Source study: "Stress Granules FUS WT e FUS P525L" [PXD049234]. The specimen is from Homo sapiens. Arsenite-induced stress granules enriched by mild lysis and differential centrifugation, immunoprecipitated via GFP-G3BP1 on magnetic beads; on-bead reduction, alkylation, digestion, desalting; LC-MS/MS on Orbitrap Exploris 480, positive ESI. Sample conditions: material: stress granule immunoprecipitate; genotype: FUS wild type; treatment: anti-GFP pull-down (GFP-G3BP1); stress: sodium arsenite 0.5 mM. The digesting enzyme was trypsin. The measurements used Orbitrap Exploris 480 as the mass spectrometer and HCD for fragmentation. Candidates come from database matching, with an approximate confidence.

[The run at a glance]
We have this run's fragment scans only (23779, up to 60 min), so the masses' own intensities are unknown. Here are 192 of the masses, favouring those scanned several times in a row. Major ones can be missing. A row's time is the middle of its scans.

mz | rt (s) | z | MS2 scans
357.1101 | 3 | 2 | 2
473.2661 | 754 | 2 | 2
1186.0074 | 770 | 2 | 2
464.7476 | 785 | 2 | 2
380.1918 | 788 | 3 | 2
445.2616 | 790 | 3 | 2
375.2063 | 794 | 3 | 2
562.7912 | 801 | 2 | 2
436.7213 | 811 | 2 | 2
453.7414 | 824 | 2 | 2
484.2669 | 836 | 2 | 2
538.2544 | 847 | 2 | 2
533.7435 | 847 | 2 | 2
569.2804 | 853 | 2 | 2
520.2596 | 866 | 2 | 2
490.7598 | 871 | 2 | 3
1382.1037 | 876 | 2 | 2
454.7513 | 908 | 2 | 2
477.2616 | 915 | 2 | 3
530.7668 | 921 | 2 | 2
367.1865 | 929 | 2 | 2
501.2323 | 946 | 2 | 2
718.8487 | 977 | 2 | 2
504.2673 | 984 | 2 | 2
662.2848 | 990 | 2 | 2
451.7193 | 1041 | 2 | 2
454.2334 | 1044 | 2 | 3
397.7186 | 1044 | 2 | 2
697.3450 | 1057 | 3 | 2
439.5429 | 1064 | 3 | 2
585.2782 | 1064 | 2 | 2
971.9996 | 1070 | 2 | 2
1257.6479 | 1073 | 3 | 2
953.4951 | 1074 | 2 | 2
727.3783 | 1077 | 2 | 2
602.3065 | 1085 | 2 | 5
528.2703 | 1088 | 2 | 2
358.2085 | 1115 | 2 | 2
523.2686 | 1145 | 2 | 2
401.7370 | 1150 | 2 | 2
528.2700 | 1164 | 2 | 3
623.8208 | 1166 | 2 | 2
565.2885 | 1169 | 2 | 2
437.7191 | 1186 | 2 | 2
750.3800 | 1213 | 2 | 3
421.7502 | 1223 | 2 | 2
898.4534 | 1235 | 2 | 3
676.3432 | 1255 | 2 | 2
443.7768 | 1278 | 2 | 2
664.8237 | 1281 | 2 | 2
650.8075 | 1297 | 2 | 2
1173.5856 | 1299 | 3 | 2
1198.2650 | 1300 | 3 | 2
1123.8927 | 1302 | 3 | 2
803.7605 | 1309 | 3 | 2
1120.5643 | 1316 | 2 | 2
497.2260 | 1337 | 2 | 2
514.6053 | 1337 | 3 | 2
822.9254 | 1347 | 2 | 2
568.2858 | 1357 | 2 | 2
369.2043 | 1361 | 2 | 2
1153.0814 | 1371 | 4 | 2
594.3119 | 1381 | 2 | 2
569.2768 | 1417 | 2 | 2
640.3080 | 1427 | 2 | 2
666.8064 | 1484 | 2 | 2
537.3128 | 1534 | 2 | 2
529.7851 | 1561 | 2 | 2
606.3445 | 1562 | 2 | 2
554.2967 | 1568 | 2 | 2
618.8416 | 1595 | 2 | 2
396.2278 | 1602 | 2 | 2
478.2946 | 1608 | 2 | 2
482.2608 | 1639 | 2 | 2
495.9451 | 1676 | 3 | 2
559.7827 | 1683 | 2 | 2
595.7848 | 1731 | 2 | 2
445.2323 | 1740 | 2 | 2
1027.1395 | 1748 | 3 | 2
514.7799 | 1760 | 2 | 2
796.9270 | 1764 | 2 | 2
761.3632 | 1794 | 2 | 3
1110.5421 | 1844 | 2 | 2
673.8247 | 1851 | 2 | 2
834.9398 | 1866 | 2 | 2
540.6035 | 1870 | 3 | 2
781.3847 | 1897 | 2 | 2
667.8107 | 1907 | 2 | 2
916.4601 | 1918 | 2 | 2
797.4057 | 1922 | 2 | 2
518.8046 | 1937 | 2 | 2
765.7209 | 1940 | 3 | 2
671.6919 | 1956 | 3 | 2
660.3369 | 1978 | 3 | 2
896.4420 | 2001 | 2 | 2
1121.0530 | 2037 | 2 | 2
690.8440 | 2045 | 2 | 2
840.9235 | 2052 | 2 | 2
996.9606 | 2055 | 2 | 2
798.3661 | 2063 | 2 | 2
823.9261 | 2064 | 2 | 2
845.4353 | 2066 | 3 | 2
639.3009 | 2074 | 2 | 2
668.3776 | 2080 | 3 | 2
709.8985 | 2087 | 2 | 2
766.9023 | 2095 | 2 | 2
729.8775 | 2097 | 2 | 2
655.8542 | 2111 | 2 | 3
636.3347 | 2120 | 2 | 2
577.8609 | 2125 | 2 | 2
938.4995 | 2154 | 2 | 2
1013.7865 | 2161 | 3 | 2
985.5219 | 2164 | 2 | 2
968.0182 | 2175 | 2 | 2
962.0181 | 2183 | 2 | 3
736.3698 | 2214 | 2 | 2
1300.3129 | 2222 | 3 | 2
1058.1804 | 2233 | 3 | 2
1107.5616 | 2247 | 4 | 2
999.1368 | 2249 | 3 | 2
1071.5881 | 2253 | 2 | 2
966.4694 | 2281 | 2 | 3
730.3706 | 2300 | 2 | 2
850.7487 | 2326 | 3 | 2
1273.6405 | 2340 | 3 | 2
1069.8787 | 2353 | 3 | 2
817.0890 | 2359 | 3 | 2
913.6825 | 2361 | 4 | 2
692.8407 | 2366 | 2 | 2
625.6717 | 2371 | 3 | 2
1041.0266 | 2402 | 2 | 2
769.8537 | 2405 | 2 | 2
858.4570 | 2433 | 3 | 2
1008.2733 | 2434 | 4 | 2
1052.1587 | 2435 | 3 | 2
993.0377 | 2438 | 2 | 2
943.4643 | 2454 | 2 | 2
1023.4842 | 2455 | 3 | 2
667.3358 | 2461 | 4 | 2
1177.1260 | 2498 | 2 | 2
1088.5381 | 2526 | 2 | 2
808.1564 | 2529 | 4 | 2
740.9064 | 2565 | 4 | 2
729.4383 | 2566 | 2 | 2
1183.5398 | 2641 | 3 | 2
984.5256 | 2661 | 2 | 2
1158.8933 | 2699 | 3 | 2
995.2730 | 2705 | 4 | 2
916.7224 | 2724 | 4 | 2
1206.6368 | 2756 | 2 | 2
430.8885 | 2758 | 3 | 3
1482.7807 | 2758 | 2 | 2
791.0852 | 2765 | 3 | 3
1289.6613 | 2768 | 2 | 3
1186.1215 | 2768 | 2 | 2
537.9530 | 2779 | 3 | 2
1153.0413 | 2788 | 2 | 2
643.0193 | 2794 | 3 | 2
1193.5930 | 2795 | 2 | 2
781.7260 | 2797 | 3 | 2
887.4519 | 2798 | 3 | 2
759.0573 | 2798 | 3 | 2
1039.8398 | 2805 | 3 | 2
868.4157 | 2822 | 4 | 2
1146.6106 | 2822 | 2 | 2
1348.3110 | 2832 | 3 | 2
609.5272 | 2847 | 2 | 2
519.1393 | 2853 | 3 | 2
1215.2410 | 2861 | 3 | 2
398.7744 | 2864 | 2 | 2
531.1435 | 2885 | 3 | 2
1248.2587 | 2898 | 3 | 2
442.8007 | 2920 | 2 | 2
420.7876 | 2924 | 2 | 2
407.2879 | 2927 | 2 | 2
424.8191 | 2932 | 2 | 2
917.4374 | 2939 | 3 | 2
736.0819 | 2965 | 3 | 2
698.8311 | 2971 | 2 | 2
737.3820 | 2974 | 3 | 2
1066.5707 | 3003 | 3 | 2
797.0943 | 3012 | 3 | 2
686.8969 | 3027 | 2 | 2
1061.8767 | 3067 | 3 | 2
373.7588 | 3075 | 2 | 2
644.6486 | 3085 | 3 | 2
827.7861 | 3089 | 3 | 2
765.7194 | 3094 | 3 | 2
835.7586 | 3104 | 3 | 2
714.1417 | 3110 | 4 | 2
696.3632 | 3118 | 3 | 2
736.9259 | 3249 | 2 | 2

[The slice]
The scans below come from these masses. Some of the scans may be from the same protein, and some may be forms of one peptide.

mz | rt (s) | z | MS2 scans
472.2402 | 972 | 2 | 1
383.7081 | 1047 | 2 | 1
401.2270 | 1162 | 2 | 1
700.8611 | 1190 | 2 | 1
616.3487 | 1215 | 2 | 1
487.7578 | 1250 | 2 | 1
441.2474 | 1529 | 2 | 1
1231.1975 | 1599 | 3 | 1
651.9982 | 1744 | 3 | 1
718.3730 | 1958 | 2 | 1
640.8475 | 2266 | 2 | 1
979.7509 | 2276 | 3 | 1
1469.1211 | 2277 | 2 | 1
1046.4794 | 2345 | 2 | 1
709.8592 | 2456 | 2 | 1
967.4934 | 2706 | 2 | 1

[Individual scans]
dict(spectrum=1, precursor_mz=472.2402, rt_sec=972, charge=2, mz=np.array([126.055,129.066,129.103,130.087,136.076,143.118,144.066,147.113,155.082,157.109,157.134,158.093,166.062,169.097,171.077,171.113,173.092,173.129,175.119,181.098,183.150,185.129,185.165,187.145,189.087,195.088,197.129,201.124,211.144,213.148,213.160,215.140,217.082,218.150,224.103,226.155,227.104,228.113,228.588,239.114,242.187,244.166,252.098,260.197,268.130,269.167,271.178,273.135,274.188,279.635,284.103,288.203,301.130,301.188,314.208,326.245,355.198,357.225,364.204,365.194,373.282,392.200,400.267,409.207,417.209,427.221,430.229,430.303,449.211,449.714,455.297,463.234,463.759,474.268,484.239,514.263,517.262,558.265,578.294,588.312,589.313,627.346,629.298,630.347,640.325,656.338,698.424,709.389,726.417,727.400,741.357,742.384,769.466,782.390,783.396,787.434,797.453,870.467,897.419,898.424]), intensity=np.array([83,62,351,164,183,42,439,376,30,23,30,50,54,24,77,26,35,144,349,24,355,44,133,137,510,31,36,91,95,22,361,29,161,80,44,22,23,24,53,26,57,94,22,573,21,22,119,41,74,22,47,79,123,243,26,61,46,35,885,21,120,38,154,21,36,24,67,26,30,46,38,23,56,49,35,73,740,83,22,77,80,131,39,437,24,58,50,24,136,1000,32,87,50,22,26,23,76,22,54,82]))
Peptide call: DTPISEGPK 99%
Protein: Kinesin-like protein KIF14 (KIF14, Q15058)
Annotated peaks:
147.113: y1
244.166: y2
301.188: y3
430.229: y4
517.262: y5
630.347: y6
727.400: y7
364.204: y7^2+
217.082: b2
427.221: b4
129.103: y1-H2O
130.087: y1-NH3
226.155: y2-H2O
709.389: y7-H2O
355.198: y7-H2O^2+
409.207: b4-H2O
189.087: a2
463.234: parent-H2O^2+
155.082: internal-GP
173.129: internal-IS-CO
183.150: internal-PI-CO
201.124: internal-IS
211.144: internal-PI
484.239: internal-PISEG
Probable co-eluting peptide: RVEELVAK, 2+, precursor 472.28. Ions: y2 218.150, y4 430.303, b4 514.263, b5 627.346, b6 726.417, b7 797.453

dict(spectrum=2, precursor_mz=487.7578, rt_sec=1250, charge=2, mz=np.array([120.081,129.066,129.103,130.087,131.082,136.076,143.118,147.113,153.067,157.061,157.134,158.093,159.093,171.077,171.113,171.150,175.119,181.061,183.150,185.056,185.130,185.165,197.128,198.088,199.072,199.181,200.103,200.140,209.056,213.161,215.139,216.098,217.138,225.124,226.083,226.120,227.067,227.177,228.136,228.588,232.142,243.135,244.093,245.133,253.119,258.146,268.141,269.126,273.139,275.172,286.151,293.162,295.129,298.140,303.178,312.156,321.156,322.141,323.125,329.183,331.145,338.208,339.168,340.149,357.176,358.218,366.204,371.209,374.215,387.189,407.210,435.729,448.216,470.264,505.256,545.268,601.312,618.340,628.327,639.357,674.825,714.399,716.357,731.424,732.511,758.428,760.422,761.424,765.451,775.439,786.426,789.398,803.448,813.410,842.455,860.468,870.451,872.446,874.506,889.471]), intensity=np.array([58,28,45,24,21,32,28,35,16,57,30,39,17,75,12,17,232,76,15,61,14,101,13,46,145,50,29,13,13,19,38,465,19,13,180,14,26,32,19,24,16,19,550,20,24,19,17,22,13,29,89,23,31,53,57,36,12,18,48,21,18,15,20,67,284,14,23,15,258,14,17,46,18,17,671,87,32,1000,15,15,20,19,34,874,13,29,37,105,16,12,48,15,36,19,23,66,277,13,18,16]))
Peptide call: NELLMAQR 99%
Protein: Kinesin-like protein KIF14 (KIF14, Q15058)
Annotated peaks:
175.119: y1
303.178: y2
374.215: y3
505.256: y4
618.340: y5
731.424: y6
860.468: y7
244.093: b2
357.176: b3
470.264: b4
158.093: y1-NH3
286.151: y2-NH3
714.399: y6-NH3
842.455: y7-H2O
226.083: b2-H2O
227.067: b2-NH3
339.168: b3-H2O
340.149: b3-NH3
216.098: a2
329.183: a3
199.181: internal-LL-CO
200.103: internal-AQ
215.139: internal-EL-CO
217.138: internal-LM-CO
225.124: internal-EL-H2O
227.177: internal-LL
243.135: internal-EL
245.133: internal-LM
331.145: internal-MAQ
358.218: internal-LLM
Probable co-eluting peptide: LSNRPAFMPSEGR, 3+, precursor 487.91. Ions: y2 232.142, y4 448.216, y5 545.268, b6 639.357, b7 786.426

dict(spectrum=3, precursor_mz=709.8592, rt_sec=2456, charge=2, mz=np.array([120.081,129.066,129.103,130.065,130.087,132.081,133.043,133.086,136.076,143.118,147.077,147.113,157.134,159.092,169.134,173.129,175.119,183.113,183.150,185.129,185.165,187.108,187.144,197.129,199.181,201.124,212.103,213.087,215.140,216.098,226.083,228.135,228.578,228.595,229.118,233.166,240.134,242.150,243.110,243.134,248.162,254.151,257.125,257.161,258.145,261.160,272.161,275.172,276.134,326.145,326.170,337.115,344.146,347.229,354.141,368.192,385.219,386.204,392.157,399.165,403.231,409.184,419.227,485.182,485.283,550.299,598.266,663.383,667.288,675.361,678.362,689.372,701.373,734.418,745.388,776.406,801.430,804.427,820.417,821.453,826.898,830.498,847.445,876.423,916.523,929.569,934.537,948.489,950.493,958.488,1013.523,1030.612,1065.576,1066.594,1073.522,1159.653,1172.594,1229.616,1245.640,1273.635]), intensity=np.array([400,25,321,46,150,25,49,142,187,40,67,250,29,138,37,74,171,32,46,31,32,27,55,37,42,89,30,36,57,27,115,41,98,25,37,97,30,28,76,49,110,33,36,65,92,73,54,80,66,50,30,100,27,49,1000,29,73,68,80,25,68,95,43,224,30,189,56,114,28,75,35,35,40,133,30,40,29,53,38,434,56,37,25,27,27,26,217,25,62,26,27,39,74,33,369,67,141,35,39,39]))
Peptide call: [-17.0265]-QNQMLSALFQQK 99%
Protein: Nck-associated protein 5-like (NCKAP5L, Q9HCH0)
Annotated peaks:
147.113: y1
275.172: y2
403.231: y3
550.299: y4
663.383: y5
734.418: y6
821.453: y7
934.537: y8
1065.576: y9
226.083: b2
354.141: b3
485.182: b4
598.266: b5
129.103: y1-H2O
130.087: y1-NH3
257.161: y2-H2O
258.145: y2-NH3
385.219: y3-H2O
386.204: y3-NH3
804.427: y7-NH3
916.523: y8-H2O
337.115: b3-NH3
667.288: b6-H2O
326.145: a3
157.134: internal-AL-CO
173.129: internal-LS-CO
183.113: internal-LS-H2O
185.129: internal-AL
201.124: internal-LS
233.166: internal-LF-CO
243.110: internal-NQ
254.151: internal-LSA-H2O
257.125: internal-QQ
261.160: internal-LF
272.161: internal-LSA
276.134: internal-FQ
419.227: internal-SALF
120.081: immonium F

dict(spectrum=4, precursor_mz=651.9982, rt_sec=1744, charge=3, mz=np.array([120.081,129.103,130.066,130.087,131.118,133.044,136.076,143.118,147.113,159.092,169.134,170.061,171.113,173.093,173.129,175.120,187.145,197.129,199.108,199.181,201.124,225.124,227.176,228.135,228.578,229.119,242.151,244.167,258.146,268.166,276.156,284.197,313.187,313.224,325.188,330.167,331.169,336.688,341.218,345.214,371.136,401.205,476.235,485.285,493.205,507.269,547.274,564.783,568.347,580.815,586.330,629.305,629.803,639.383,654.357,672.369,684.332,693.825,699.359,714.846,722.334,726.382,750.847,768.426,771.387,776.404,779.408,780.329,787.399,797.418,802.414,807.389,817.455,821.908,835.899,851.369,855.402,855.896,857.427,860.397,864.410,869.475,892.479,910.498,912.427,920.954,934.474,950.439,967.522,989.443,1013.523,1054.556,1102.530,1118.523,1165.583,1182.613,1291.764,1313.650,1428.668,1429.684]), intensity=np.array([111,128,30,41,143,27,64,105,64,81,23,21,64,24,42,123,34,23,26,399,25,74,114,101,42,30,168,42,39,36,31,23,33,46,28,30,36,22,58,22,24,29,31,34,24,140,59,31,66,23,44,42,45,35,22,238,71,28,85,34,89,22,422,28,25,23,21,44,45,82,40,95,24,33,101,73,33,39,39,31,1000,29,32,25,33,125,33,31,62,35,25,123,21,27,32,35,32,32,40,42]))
Peptide call: LLGGLGGEEDTGRPWGPSR 99%
Protein: Nck-associated protein 5-like (NCKAP5L, Q9HCH0)
Annotated peaks:
175.120: y1
699.359: y6
1013.523: y9
507.269: y9^2+
564.783: y10^2+
629.305: y11^2+
693.825: y12^2+
722.334: y13^2+
750.847: y14^2+
807.389: y15^2+
835.899: y16^2+
864.410: y17^2+
920.954: y18^2+
227.176: b2
284.197: b3
341.218: b4
568.347: b7
855.402: y17-H2O^2+
855.896: y17-NH3^2+
199.181: a2
313.224: a4
143.118: internal-LG-CO
171.113: internal-LG
228.135: internal-LGG
159.092: immonium W
629.803: y11^2+ iso1

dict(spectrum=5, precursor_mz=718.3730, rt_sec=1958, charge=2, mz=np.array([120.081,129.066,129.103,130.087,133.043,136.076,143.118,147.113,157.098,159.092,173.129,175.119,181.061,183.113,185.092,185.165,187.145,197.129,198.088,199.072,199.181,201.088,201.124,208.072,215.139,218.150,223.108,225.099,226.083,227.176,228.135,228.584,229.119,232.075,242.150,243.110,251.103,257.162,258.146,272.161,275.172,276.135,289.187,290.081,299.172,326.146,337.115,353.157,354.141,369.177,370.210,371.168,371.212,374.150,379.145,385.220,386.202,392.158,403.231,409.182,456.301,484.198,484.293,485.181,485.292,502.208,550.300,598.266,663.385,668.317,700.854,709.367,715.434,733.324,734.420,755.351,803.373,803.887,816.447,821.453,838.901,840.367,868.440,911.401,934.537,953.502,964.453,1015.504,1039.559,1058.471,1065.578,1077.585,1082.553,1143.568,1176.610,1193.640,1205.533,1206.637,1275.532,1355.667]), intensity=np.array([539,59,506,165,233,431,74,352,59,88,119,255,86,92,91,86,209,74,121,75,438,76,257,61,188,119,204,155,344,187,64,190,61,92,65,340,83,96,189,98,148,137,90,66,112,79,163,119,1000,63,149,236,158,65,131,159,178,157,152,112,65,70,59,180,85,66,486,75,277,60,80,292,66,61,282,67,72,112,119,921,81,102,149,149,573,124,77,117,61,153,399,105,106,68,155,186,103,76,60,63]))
Against scan 3, the neutral mass is about 17.03 Da heavier. The peaks in common include that scan's y2, y3, y4, y5, y6, y7, y8 and y9. Moved by the same mass: scan 3's b2 to 243.110, b3 to 371.168, b4 to 502.208.
Peptide call: QNQMLSALFQQK 99%
Protein: Nck-associated protein 5-like (NCKAP5L, Q9HCH0)
Annotated peaks:
147.113: y1
275.172: y2
403.231: y3
550.300: y4
663.385: y5
734.420: y6
821.453: y7
934.537: y8
1065.578: y9
1193.640: y10
243.110: b2
371.168: b3
502.208: b4
129.103: y1-H2O
130.087: y1-NH3
257.162: y2-H2O
258.146: y2-NH3
385.220: y3-H2O
386.202: y3-NH3
1176.610: y10-NH3
225.099: b2-H2O
226.083: b2-NH3
353.157: b3-H2O
354.141: b3-NH3
484.198: b4-H2O
485.181: b4-NH3
598.266: b5-NH3
755.351: b7-H2O
868.440: b8-H2O
1015.504: b9-H2O
1143.568: b10-H2O
709.367: parent-H2O^2+
173.129: internal-LS-CO
183.113: internal-LS-H2O
201.124: internal-LS
272.161: internal-LSA
276.135: internal-FQ
374.150: internal-NQM
120.081: immonium F

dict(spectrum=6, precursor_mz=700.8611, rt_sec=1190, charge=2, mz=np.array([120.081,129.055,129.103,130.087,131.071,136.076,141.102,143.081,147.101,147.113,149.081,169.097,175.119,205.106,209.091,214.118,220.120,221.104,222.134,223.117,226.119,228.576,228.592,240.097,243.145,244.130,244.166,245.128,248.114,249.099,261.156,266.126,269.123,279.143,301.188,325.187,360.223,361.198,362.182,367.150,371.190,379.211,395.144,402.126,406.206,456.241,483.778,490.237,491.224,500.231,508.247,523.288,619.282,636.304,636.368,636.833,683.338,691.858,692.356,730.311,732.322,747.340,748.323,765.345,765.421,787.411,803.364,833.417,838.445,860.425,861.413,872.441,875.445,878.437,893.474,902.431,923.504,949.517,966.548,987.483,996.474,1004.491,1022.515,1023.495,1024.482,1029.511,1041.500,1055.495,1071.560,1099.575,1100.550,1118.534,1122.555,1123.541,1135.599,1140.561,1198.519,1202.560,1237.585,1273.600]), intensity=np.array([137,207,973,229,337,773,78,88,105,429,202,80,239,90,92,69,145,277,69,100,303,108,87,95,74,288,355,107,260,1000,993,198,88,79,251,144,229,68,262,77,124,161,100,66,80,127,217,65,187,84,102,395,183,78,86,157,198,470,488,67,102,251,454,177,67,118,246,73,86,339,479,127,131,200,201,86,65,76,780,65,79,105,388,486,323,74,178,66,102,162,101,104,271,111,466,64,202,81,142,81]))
Peptide call: QHLEQEIYVNK 99%
Protein: Kinesin-like protein KIF14 (KIF14, Q15058)
Annotated peaks:
147.113: y1
261.156: y2
360.223: y3
523.288: y4
636.368: y5
765.421: y6
893.474: y7
1022.515: y8
1135.599: y9
636.833: y10^2+
266.126: b2
379.211: b3
508.247: b4
636.304: b5
765.345: b6
878.437: b7
1041.500: b8
1140.561: b9
129.103: y1-H2O
130.087: y1-NH3
243.145: y2-H2O
244.130: y2-NH3
248.114: b2-H2O
249.099: b2-NH3
361.198: b3-H2O
362.182: b3-NH3
490.237: b4-H2O
491.224: b4-NH3
619.282: b5-NH3
747.340: b6-H2O
748.323: b6-NH3
860.425: b7-H2O
861.413: b7-NH3
1023.495: b8-H2O
1024.482: b8-NH3
1122.555: b9-H2O
1123.541: b9-NH3
1237.585: b10-NH3
691.858: parent-H2O^2+
692.356: parent-NH3^2+
214.118: internal-VN
371.190: internal-LEQ
136.076: immonium Y

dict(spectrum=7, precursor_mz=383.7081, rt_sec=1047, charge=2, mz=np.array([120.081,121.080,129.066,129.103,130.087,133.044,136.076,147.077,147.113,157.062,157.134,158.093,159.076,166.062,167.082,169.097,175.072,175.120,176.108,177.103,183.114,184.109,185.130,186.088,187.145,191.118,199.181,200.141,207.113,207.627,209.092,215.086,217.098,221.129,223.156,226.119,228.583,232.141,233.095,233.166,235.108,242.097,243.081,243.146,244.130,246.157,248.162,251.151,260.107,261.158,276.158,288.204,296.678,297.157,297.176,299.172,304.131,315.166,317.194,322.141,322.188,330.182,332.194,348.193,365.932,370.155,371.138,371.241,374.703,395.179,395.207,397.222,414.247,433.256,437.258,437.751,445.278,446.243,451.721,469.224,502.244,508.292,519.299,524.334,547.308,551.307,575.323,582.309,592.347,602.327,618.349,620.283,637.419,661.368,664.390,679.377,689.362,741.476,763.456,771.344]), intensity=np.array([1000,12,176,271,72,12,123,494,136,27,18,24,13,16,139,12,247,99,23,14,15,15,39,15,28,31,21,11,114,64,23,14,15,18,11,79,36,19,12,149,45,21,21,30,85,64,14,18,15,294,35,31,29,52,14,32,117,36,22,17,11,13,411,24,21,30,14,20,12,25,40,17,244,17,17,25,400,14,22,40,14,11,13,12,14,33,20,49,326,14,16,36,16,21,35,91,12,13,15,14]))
Peptide call: SSFLANK 99%
Protein: Kinesin-like protein KIF14 (KIF14, Q15058)
Annotated peaks:
147.113: y1
261.158: y2
332.194: y3
445.278: y4
592.347: y5
296.678: y5^2+
679.377: y6
175.072: b2
322.141: b3
129.103: y1-H2O
130.087: y1-NH3
243.146: y2-H2O
244.130: y2-NH3
315.166: y3-NH3
575.323: y5-NH3
661.368: y6-H2O
157.062: b2-H2O
304.131: b3-H2O
147.077: a2
374.703: parent-H2O^2+
157.134: internal-LA-CO
158.093: internal-AN-CO
185.130: internal-LA
186.088: internal-AN
207.113: internal-SF-CO
217.098: internal-SF-H2O
235.108: internal-SF
299.172: internal-LAN
330.182: internal-SFL-H2O
348.193: internal-SFL
446.243: internal-FLAN
120.081: immonium F

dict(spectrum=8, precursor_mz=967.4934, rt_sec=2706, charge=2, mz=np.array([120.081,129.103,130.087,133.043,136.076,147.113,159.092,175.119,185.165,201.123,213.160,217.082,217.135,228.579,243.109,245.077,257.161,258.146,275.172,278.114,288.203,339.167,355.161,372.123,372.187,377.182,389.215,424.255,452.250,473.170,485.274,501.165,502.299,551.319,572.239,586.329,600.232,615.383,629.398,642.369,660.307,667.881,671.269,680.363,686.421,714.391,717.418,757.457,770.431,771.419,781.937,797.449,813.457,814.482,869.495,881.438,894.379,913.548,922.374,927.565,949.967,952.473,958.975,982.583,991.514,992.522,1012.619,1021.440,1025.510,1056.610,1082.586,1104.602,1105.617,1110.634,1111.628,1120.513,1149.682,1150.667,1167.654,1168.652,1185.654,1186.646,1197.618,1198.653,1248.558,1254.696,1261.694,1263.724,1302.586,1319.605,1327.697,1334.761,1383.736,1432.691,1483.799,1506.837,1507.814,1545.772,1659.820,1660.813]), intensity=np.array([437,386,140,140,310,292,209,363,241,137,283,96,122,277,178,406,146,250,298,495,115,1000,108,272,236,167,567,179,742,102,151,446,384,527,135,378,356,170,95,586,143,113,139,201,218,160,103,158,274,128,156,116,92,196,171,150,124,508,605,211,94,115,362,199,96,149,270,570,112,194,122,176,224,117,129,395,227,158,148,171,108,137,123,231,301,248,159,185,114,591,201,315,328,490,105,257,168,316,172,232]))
Peptide call: C[+39.9949]LDEVANHVVQALLNQK 70%
Protein: Nck-associated protein 5-like (NCKAP5L, Q9HCH0), if the peptide is right
Annotated peaks:
147.113: y1
275.172: y2
389.215: y3
502.299: y4
615.383: y5
686.421: y6
814.482: y7
913.548: y8
1012.619: y9
1149.682: y10
1263.724: y11
1334.761: y12
667.881: y12^2+
717.418: y13^2+
781.937: y14^2+
372.123: b3
501.165: b4
600.232: b5
671.269: b6
922.374: b8
1021.440: b9
1120.513: b10
1248.558: b11
1319.605: b12
660.307: b12^2+
1432.691: b13
1545.772: b14
1659.820: b15
129.103: y1-H2O
130.087: y1-NH3
257.161: y2-H2O
258.146: y2-NH3
372.187: y3-NH3
485.274: y4-NH3
797.449: y7-NH3
1302.586: b12-NH3
473.170: a4
572.239: a5
894.379: a8
958.975: parent-NH3^2+
217.082: internal-DE-CO
243.109: internal-NQ
245.077: internal-DE
1660.813: b15 iso1

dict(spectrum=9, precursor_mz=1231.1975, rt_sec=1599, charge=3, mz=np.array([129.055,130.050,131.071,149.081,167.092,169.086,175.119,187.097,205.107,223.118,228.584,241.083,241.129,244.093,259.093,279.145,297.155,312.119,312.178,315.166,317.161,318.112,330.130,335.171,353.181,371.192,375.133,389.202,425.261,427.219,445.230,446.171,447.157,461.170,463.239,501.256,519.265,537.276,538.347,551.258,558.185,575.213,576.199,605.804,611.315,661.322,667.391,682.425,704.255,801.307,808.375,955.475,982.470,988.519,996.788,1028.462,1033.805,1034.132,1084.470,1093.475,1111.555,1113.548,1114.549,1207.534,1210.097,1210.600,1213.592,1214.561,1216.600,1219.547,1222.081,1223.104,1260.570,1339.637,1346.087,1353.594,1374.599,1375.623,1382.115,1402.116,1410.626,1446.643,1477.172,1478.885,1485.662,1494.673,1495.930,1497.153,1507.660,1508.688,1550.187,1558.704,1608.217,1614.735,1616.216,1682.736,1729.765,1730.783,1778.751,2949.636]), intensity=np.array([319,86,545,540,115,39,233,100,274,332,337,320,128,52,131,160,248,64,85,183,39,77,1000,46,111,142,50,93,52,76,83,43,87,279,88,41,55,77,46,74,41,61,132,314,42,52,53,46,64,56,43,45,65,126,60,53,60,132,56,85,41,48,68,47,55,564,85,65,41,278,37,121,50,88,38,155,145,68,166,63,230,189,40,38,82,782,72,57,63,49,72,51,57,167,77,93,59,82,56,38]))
Peptide call: [+42.0106]-SEAMDQPAGGPGNPRPGEGDDGSMEPGTC[+57.0215]QELLHR 99%
Protein: Nck-associated protein 5-like (NCKAP5L, Q9HCH0)
Annotated peaks:
175.119: y1
312.178: y2
425.261: y3
538.347: y4
667.391: y5
955.475: y7
1113.548: y9
1210.600: y10
605.804: y10^2+
1339.637: y11
1614.735: y14
1729.765: y15
1219.547: y22^2+
1353.594: y25^2+
1382.115: y26^2+
1410.626: y27^2+
1494.673: y29^2+
1558.704: y30^2+
1616.216: y31^2+
130.050: b1
259.093: b2
330.130: b3
461.170: b4
576.199: b5
704.255: b6
801.307: b7
1507.660: b15
661.322: y11-H2O^2+
1402.116: y27-NH3^2+
1485.662: y29-H2O^2+
1550.187: y30-NH3^2+
241.083: b2-H2O
312.119: b3-H2O
558.185: b5-H2O
244.093: internal-DQ
297.155: internal-QPA
318.112: internal-AMD
353.181: internal-QEL-H2O
371.192: internal-QEL
375.133: internal-MDQ
446.171: internal-AMDQ
447.157: internal-EAMD
537.276: internal-PRPGE
1730.783: y15 iso1

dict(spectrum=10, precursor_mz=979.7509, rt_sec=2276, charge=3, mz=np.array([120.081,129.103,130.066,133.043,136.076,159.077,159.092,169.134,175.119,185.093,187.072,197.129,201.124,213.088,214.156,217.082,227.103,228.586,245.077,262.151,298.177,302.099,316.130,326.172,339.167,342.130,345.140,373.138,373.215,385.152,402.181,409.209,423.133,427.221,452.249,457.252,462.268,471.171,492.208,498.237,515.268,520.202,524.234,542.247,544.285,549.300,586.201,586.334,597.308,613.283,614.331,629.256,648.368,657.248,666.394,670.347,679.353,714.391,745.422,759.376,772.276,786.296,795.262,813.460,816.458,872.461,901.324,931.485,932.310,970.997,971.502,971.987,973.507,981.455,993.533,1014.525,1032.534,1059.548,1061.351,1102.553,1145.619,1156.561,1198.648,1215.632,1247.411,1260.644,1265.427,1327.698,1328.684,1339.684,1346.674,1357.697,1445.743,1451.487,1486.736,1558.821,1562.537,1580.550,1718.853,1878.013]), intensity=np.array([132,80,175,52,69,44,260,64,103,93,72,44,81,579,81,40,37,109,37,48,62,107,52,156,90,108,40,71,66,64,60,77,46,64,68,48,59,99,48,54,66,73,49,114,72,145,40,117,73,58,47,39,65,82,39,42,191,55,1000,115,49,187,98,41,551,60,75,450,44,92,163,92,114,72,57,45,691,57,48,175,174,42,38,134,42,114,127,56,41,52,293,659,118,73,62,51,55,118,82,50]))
Peptide call: GEDAFC[+57.0215]DPEDEWEPDITDAPVSSLSR 99%
Protein: Kinesin-like protein KIF14 (KIF14, Q15058)
Annotated peaks:
175.119: y1
262.151: y2
462.268: y4
549.300: y5
648.368: y6
745.422: y7
373.215: y7^2+
816.458: y8
931.485: y9
1032.534: y10
1145.619: y11
1260.644: y12
1357.697: y13
679.353: y13^2+
1486.736: y14
187.072: b2
302.099: b3
373.138: b4
520.202: b5
795.262: b7
1265.427: b11
1580.550: b13
1014.525: y10-H2O
1339.684: y13-H2O
670.347: y13-H2O^2+
1247.411: b11-H2O
1562.537: b13-H2O
159.077: a2
345.140: a4
492.208: a5
169.134: internal-PV-CO
185.093: internal-DP-CO
197.129: internal-PV
201.124: internal-SL
213.088: internal-DP
217.082: internal-TD
227.103: internal-PE
245.077: internal-ED
316.130: internal-EW
326.172: internal-PDI
342.130: internal-DPE
423.133: internal-FC[+57.0215]D
427.221: internal-PDIT
471.171: internal-PEDE
542.247: internal-PDITD
613.283: internal-PDITDA
657.248: internal-PEDEW
786.296: internal-PEDEWE
120.081: immonium F
133.043: immonium C(cam)
159.092: immonium W

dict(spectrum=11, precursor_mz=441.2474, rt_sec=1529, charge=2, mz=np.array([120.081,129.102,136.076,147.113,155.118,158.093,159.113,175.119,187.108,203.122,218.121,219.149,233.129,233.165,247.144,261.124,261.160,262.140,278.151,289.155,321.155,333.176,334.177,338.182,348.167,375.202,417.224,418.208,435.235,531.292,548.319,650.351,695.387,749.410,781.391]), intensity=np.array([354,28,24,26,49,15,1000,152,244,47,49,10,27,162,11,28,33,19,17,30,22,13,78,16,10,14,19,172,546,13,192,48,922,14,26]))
Peptide call: SVFIPYR 99%
Protein: Kinesin-like protein KIF14 (KIF14, Q15058)
Annotated peaks:
175.119: y1
338.182: y2
435.235: y3
548.319: y4
695.387: y5
187.108: b2
334.177: b3
158.093: y1-NH3
321.155: y2-NH3
417.224: y3-H2O
418.208: y3-NH3
531.292: y4-NH3
159.113: a2
219.149: internal-VF-CO
233.129: internal-PY-CO
233.165: internal-FI-CO
247.144: internal-VF
261.124: internal-PY
261.160: internal-FI
120.081: immonium F
136.076: immonium Y

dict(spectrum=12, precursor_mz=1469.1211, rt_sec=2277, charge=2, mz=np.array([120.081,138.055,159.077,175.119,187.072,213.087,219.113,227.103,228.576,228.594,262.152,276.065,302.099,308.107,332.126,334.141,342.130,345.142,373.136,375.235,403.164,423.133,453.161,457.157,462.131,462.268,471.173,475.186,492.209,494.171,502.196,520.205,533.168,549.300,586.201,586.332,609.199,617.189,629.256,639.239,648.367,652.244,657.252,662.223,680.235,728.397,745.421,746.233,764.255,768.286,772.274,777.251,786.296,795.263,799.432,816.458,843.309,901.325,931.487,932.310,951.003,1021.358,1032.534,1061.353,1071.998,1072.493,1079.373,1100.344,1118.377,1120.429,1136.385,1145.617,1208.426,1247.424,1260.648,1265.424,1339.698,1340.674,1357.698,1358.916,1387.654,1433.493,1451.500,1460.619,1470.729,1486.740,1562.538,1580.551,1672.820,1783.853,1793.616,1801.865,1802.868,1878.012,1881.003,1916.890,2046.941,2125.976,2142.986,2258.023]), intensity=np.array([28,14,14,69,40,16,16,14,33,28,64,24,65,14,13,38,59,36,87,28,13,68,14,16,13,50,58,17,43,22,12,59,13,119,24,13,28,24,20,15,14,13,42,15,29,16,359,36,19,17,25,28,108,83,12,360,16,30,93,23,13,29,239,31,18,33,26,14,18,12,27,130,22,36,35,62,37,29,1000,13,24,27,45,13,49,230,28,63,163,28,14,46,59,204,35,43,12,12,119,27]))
The same neutral mass as scan 10, at another charge and at about the same time. Shared peaks include scan 10's y7, y8, y9, y10, y11, y12, y13 and y14.
Peptide call: GEDAFC[+57.0215]DPEDEWEPDITDAPVSSLSR 99%
Protein: Kinesin-like protein KIF14 (KIF14, Q15058)
Annotated peaks:
175.119: y1
262.152: y2
375.235: y3
462.268: y4
549.300: y5
648.367: y6
745.421: y7
816.458: y8
931.487: y9
1032.534: y10
1145.617: y11
1260.648: y12
1357.698: y13
1486.740: y14
1672.820: y15
1801.865: y16
1916.890: y17
2142.986: y19
1071.998: y19^2+
2258.023: y20
187.072: b2
302.099: b3
373.136: b4
520.205: b5
680.235: b6
795.263: b7
1021.358: b9
1136.385: b10
1265.424: b11
1451.500: b12
1580.551: b13
728.397: y7-NH3
799.432: y8-NH3
1339.698: y13-H2O
1340.674: y13-NH3
1783.853: y16-H2O
2125.976: y19-NH3
502.196: b5-H2O
662.223: b6-H2O
777.251: b7-H2O
1118.377: b10-H2O
1247.424: b11-H2O
1433.493: b12-H2O
1562.538: b13-H2O
159.077: a2
345.142: a4
492.209: a5
652.244: a6
1460.619: parent-NH3^2+
213.087: internal-DP
219.113: internal-AF
227.103: internal-PE
276.065: internal-C[+57.0215]D
308.107: internal-FC[+57.0215]
334.141: internal-DAF
342.130: internal-DPE
423.133: internal-FC[+57.0215]D
457.157: internal-DPED
471.173: internal-PEDE
494.171: internal-DAFC[+57.0215]
657.252: internal-PEDEW
786.296: internal-PEDEWE
120.081: immonium F
1072.493: y19^2+ iso1
1802.868: y16 iso1

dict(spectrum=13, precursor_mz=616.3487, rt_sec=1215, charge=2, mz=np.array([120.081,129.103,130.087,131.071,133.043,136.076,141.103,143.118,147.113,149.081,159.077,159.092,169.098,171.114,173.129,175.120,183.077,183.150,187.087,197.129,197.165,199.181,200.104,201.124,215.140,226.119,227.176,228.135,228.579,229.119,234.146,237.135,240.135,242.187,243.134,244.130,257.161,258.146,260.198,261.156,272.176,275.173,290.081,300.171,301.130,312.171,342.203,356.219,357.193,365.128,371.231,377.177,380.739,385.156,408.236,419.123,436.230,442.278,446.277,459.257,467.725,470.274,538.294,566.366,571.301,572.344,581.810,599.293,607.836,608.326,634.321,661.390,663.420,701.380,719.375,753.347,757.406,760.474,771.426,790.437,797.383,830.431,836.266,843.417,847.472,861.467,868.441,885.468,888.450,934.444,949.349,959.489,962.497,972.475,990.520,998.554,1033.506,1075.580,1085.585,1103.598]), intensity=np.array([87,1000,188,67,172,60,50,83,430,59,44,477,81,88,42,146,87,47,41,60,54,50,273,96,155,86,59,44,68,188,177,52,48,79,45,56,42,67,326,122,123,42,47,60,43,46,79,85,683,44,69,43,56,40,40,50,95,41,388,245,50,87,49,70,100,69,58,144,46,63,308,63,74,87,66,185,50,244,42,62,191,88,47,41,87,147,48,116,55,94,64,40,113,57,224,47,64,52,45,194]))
Peptide call: KLEAESLNISK 99%
Protein: Nck-associated protein 5-like (NCKAP5L, Q9HCH0)
Annotated peaks:
147.113: y1
234.146: y2
661.390: y6
790.437: y7
861.467: y8
990.520: y9
1103.598: y10
242.187: b2
371.231: b3
771.426: b7
885.468: b8
998.554: b9
1085.585: b10
129.103: y1-H2O
130.087: y1-NH3
868.441: b8-NH3
607.836: parent-NH3^2+

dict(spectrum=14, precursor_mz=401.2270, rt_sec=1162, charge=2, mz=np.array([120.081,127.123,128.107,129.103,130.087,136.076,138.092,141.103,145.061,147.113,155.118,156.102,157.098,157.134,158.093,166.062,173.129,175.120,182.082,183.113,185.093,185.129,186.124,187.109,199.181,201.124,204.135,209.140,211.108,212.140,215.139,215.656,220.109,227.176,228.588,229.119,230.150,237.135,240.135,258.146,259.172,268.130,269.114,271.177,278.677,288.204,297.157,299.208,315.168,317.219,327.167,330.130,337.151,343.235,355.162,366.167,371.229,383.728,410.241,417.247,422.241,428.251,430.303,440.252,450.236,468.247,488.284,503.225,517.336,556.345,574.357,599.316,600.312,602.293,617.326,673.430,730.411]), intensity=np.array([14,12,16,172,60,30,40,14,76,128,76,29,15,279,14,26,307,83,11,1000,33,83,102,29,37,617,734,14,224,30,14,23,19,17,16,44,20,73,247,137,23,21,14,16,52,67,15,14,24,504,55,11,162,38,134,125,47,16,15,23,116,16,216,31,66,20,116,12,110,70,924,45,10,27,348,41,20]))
Peptide call: ALEAELR 60% / ALEAEIR 25%
Protein: Kinesin-like protein KIF14 (KIF14, Q15058) (or a close relative)
Annotated peaks, taking the likeliest candidate:
175.120: y1
288.204: y2
417.247: y3
488.284: y4
617.326: y5
730.411: y6
185.129: b2
158.093: y1-NH3
271.177: y2-NH3
599.316: y5-H2O
157.134: a2

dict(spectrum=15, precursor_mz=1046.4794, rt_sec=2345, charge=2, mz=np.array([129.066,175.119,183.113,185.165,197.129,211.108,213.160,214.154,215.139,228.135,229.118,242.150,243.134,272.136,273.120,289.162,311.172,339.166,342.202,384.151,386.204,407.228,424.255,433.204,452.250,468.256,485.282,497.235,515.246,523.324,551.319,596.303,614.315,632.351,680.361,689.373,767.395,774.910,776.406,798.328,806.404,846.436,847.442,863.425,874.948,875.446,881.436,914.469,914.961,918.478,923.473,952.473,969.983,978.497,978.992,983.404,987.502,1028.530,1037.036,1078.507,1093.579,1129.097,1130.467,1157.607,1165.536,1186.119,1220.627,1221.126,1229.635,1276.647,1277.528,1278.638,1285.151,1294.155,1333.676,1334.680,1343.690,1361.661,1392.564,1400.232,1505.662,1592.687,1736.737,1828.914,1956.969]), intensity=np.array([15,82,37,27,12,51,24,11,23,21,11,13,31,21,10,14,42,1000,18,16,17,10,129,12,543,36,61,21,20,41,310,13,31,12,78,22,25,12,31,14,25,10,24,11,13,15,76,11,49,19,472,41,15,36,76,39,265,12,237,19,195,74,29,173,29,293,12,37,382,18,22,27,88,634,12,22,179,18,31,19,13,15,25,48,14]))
Peptide call: ELIGSSLDFFGQSYDEER 90%
Protein: Kinesin-like protein KIF14 (KIF14, Q15058)
Annotated peaks:
175.119: y1
433.204: y3
798.328: y6
983.404: y8
1130.467: y9
1277.528: y10
1392.564: y11
1505.662: y12
1592.687: y13
1736.737: y15
243.134: b2
215.139: a2

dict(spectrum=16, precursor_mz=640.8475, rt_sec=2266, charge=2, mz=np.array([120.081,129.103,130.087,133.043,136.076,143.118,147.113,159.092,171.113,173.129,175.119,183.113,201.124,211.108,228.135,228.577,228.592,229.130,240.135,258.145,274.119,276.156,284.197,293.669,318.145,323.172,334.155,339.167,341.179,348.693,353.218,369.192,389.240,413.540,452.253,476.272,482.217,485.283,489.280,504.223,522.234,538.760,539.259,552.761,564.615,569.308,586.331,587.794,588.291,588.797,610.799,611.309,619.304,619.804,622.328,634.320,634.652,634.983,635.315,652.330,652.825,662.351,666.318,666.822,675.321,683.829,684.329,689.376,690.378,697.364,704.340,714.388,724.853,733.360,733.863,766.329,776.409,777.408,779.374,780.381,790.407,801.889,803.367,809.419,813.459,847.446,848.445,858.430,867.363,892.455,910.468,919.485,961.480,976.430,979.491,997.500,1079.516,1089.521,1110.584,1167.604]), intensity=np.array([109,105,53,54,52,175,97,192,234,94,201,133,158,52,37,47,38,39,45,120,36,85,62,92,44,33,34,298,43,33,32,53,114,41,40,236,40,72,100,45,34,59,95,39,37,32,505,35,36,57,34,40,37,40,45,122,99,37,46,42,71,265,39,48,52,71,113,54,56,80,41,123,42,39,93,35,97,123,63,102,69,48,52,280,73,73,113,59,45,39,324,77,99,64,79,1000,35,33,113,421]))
Peptide call: LGISTFWSLEK 99%
Protein: Kinesin-like protein KIF14 (KIF14, Q15058)
Annotated peaks:
147.113: y1
276.156: y2
389.240: y3
476.272: y4
662.351: y5
809.419: y6
910.468: y7
997.500: y8
1110.584: y9
1167.604: y10
171.113: b2
284.197: b3
892.455: b8
129.103: y1-H2O
130.087: y1-NH3
258.145: y2-H2O
979.491: y8-H2O
353.218: b4-H2O
143.118: a2
173.129: internal-IS-CO
183.113: internal-IS-H2O
201.124: internal-IS
274.119: internal-WS
334.155: internal-FW
522.234: internal-STFW
120.081: immonium F
159.092: immonium W

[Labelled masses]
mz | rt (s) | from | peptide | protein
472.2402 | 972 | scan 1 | DTPISEGPK | KIF14
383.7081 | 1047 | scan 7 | SSFLANK | KIF14
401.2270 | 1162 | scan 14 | ALEAELR (I or L uncertain) | KIF14 (or a close relative)
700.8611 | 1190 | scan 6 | QHLEQEIYVNK | KIF14
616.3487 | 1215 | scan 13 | KLEAESLNISK | NCKAP5L
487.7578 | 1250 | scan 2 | NELLMAQR | KIF14
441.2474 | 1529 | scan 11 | SVFIPYR | KIF14
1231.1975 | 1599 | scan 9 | [+42.0106]-SEAMDQPAGGPGNPRPGEGDDGSMEPGTC[+57.0215]QELLHR | NCKAP5L
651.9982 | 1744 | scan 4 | LLGGLGGEEDTGRPWGPSR | NCKAP5L
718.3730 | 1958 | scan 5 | QNQMLSALFQQK | NCKAP5L
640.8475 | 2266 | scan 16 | LGISTFWSLEK | KIF14
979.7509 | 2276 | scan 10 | GEDAFC[+57.0215]DPEDEWEPDITDAPVSSLSR | KIF14
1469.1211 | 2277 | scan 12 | GEDAFC[+57.0215]DPEDEWEPDITDAPVSSLSR | KIF14
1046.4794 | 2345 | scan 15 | ELIGSSLDFFGQSYDEER | KIF14
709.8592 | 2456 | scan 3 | [-17.0265]-QNQMLSALFQQK | NCKAP5L
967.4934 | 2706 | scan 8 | C[+39.9949]LDEVANHVVQALLNQK (uncertain) | NCKAP5L, if the peptide is right

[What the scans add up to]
- Scans 1, 2, 6, 7, 10, 11, 12, 14, 15 and 16: 9 peptides of Kinesin-like protein KIF14 (KIF14, Q15058). These scans cover residues 319-325, 648-654, 914-922, 929-936, 982-988, 1016-1026, 1132-1142, 1162-1187 and 1244-1261 of its 1648 residues. 1 of the peptides could also come from a close relative.
- Scans 3, 4, 5, 9 and 13: 4 peptides of Nck-associated protein 5-like (NCKAP5L, Q9HCH0). These scans cover residues 2-36, 96-107, 260-278 and 960-970 of its 1334 residues. Scan 8 may belong here too.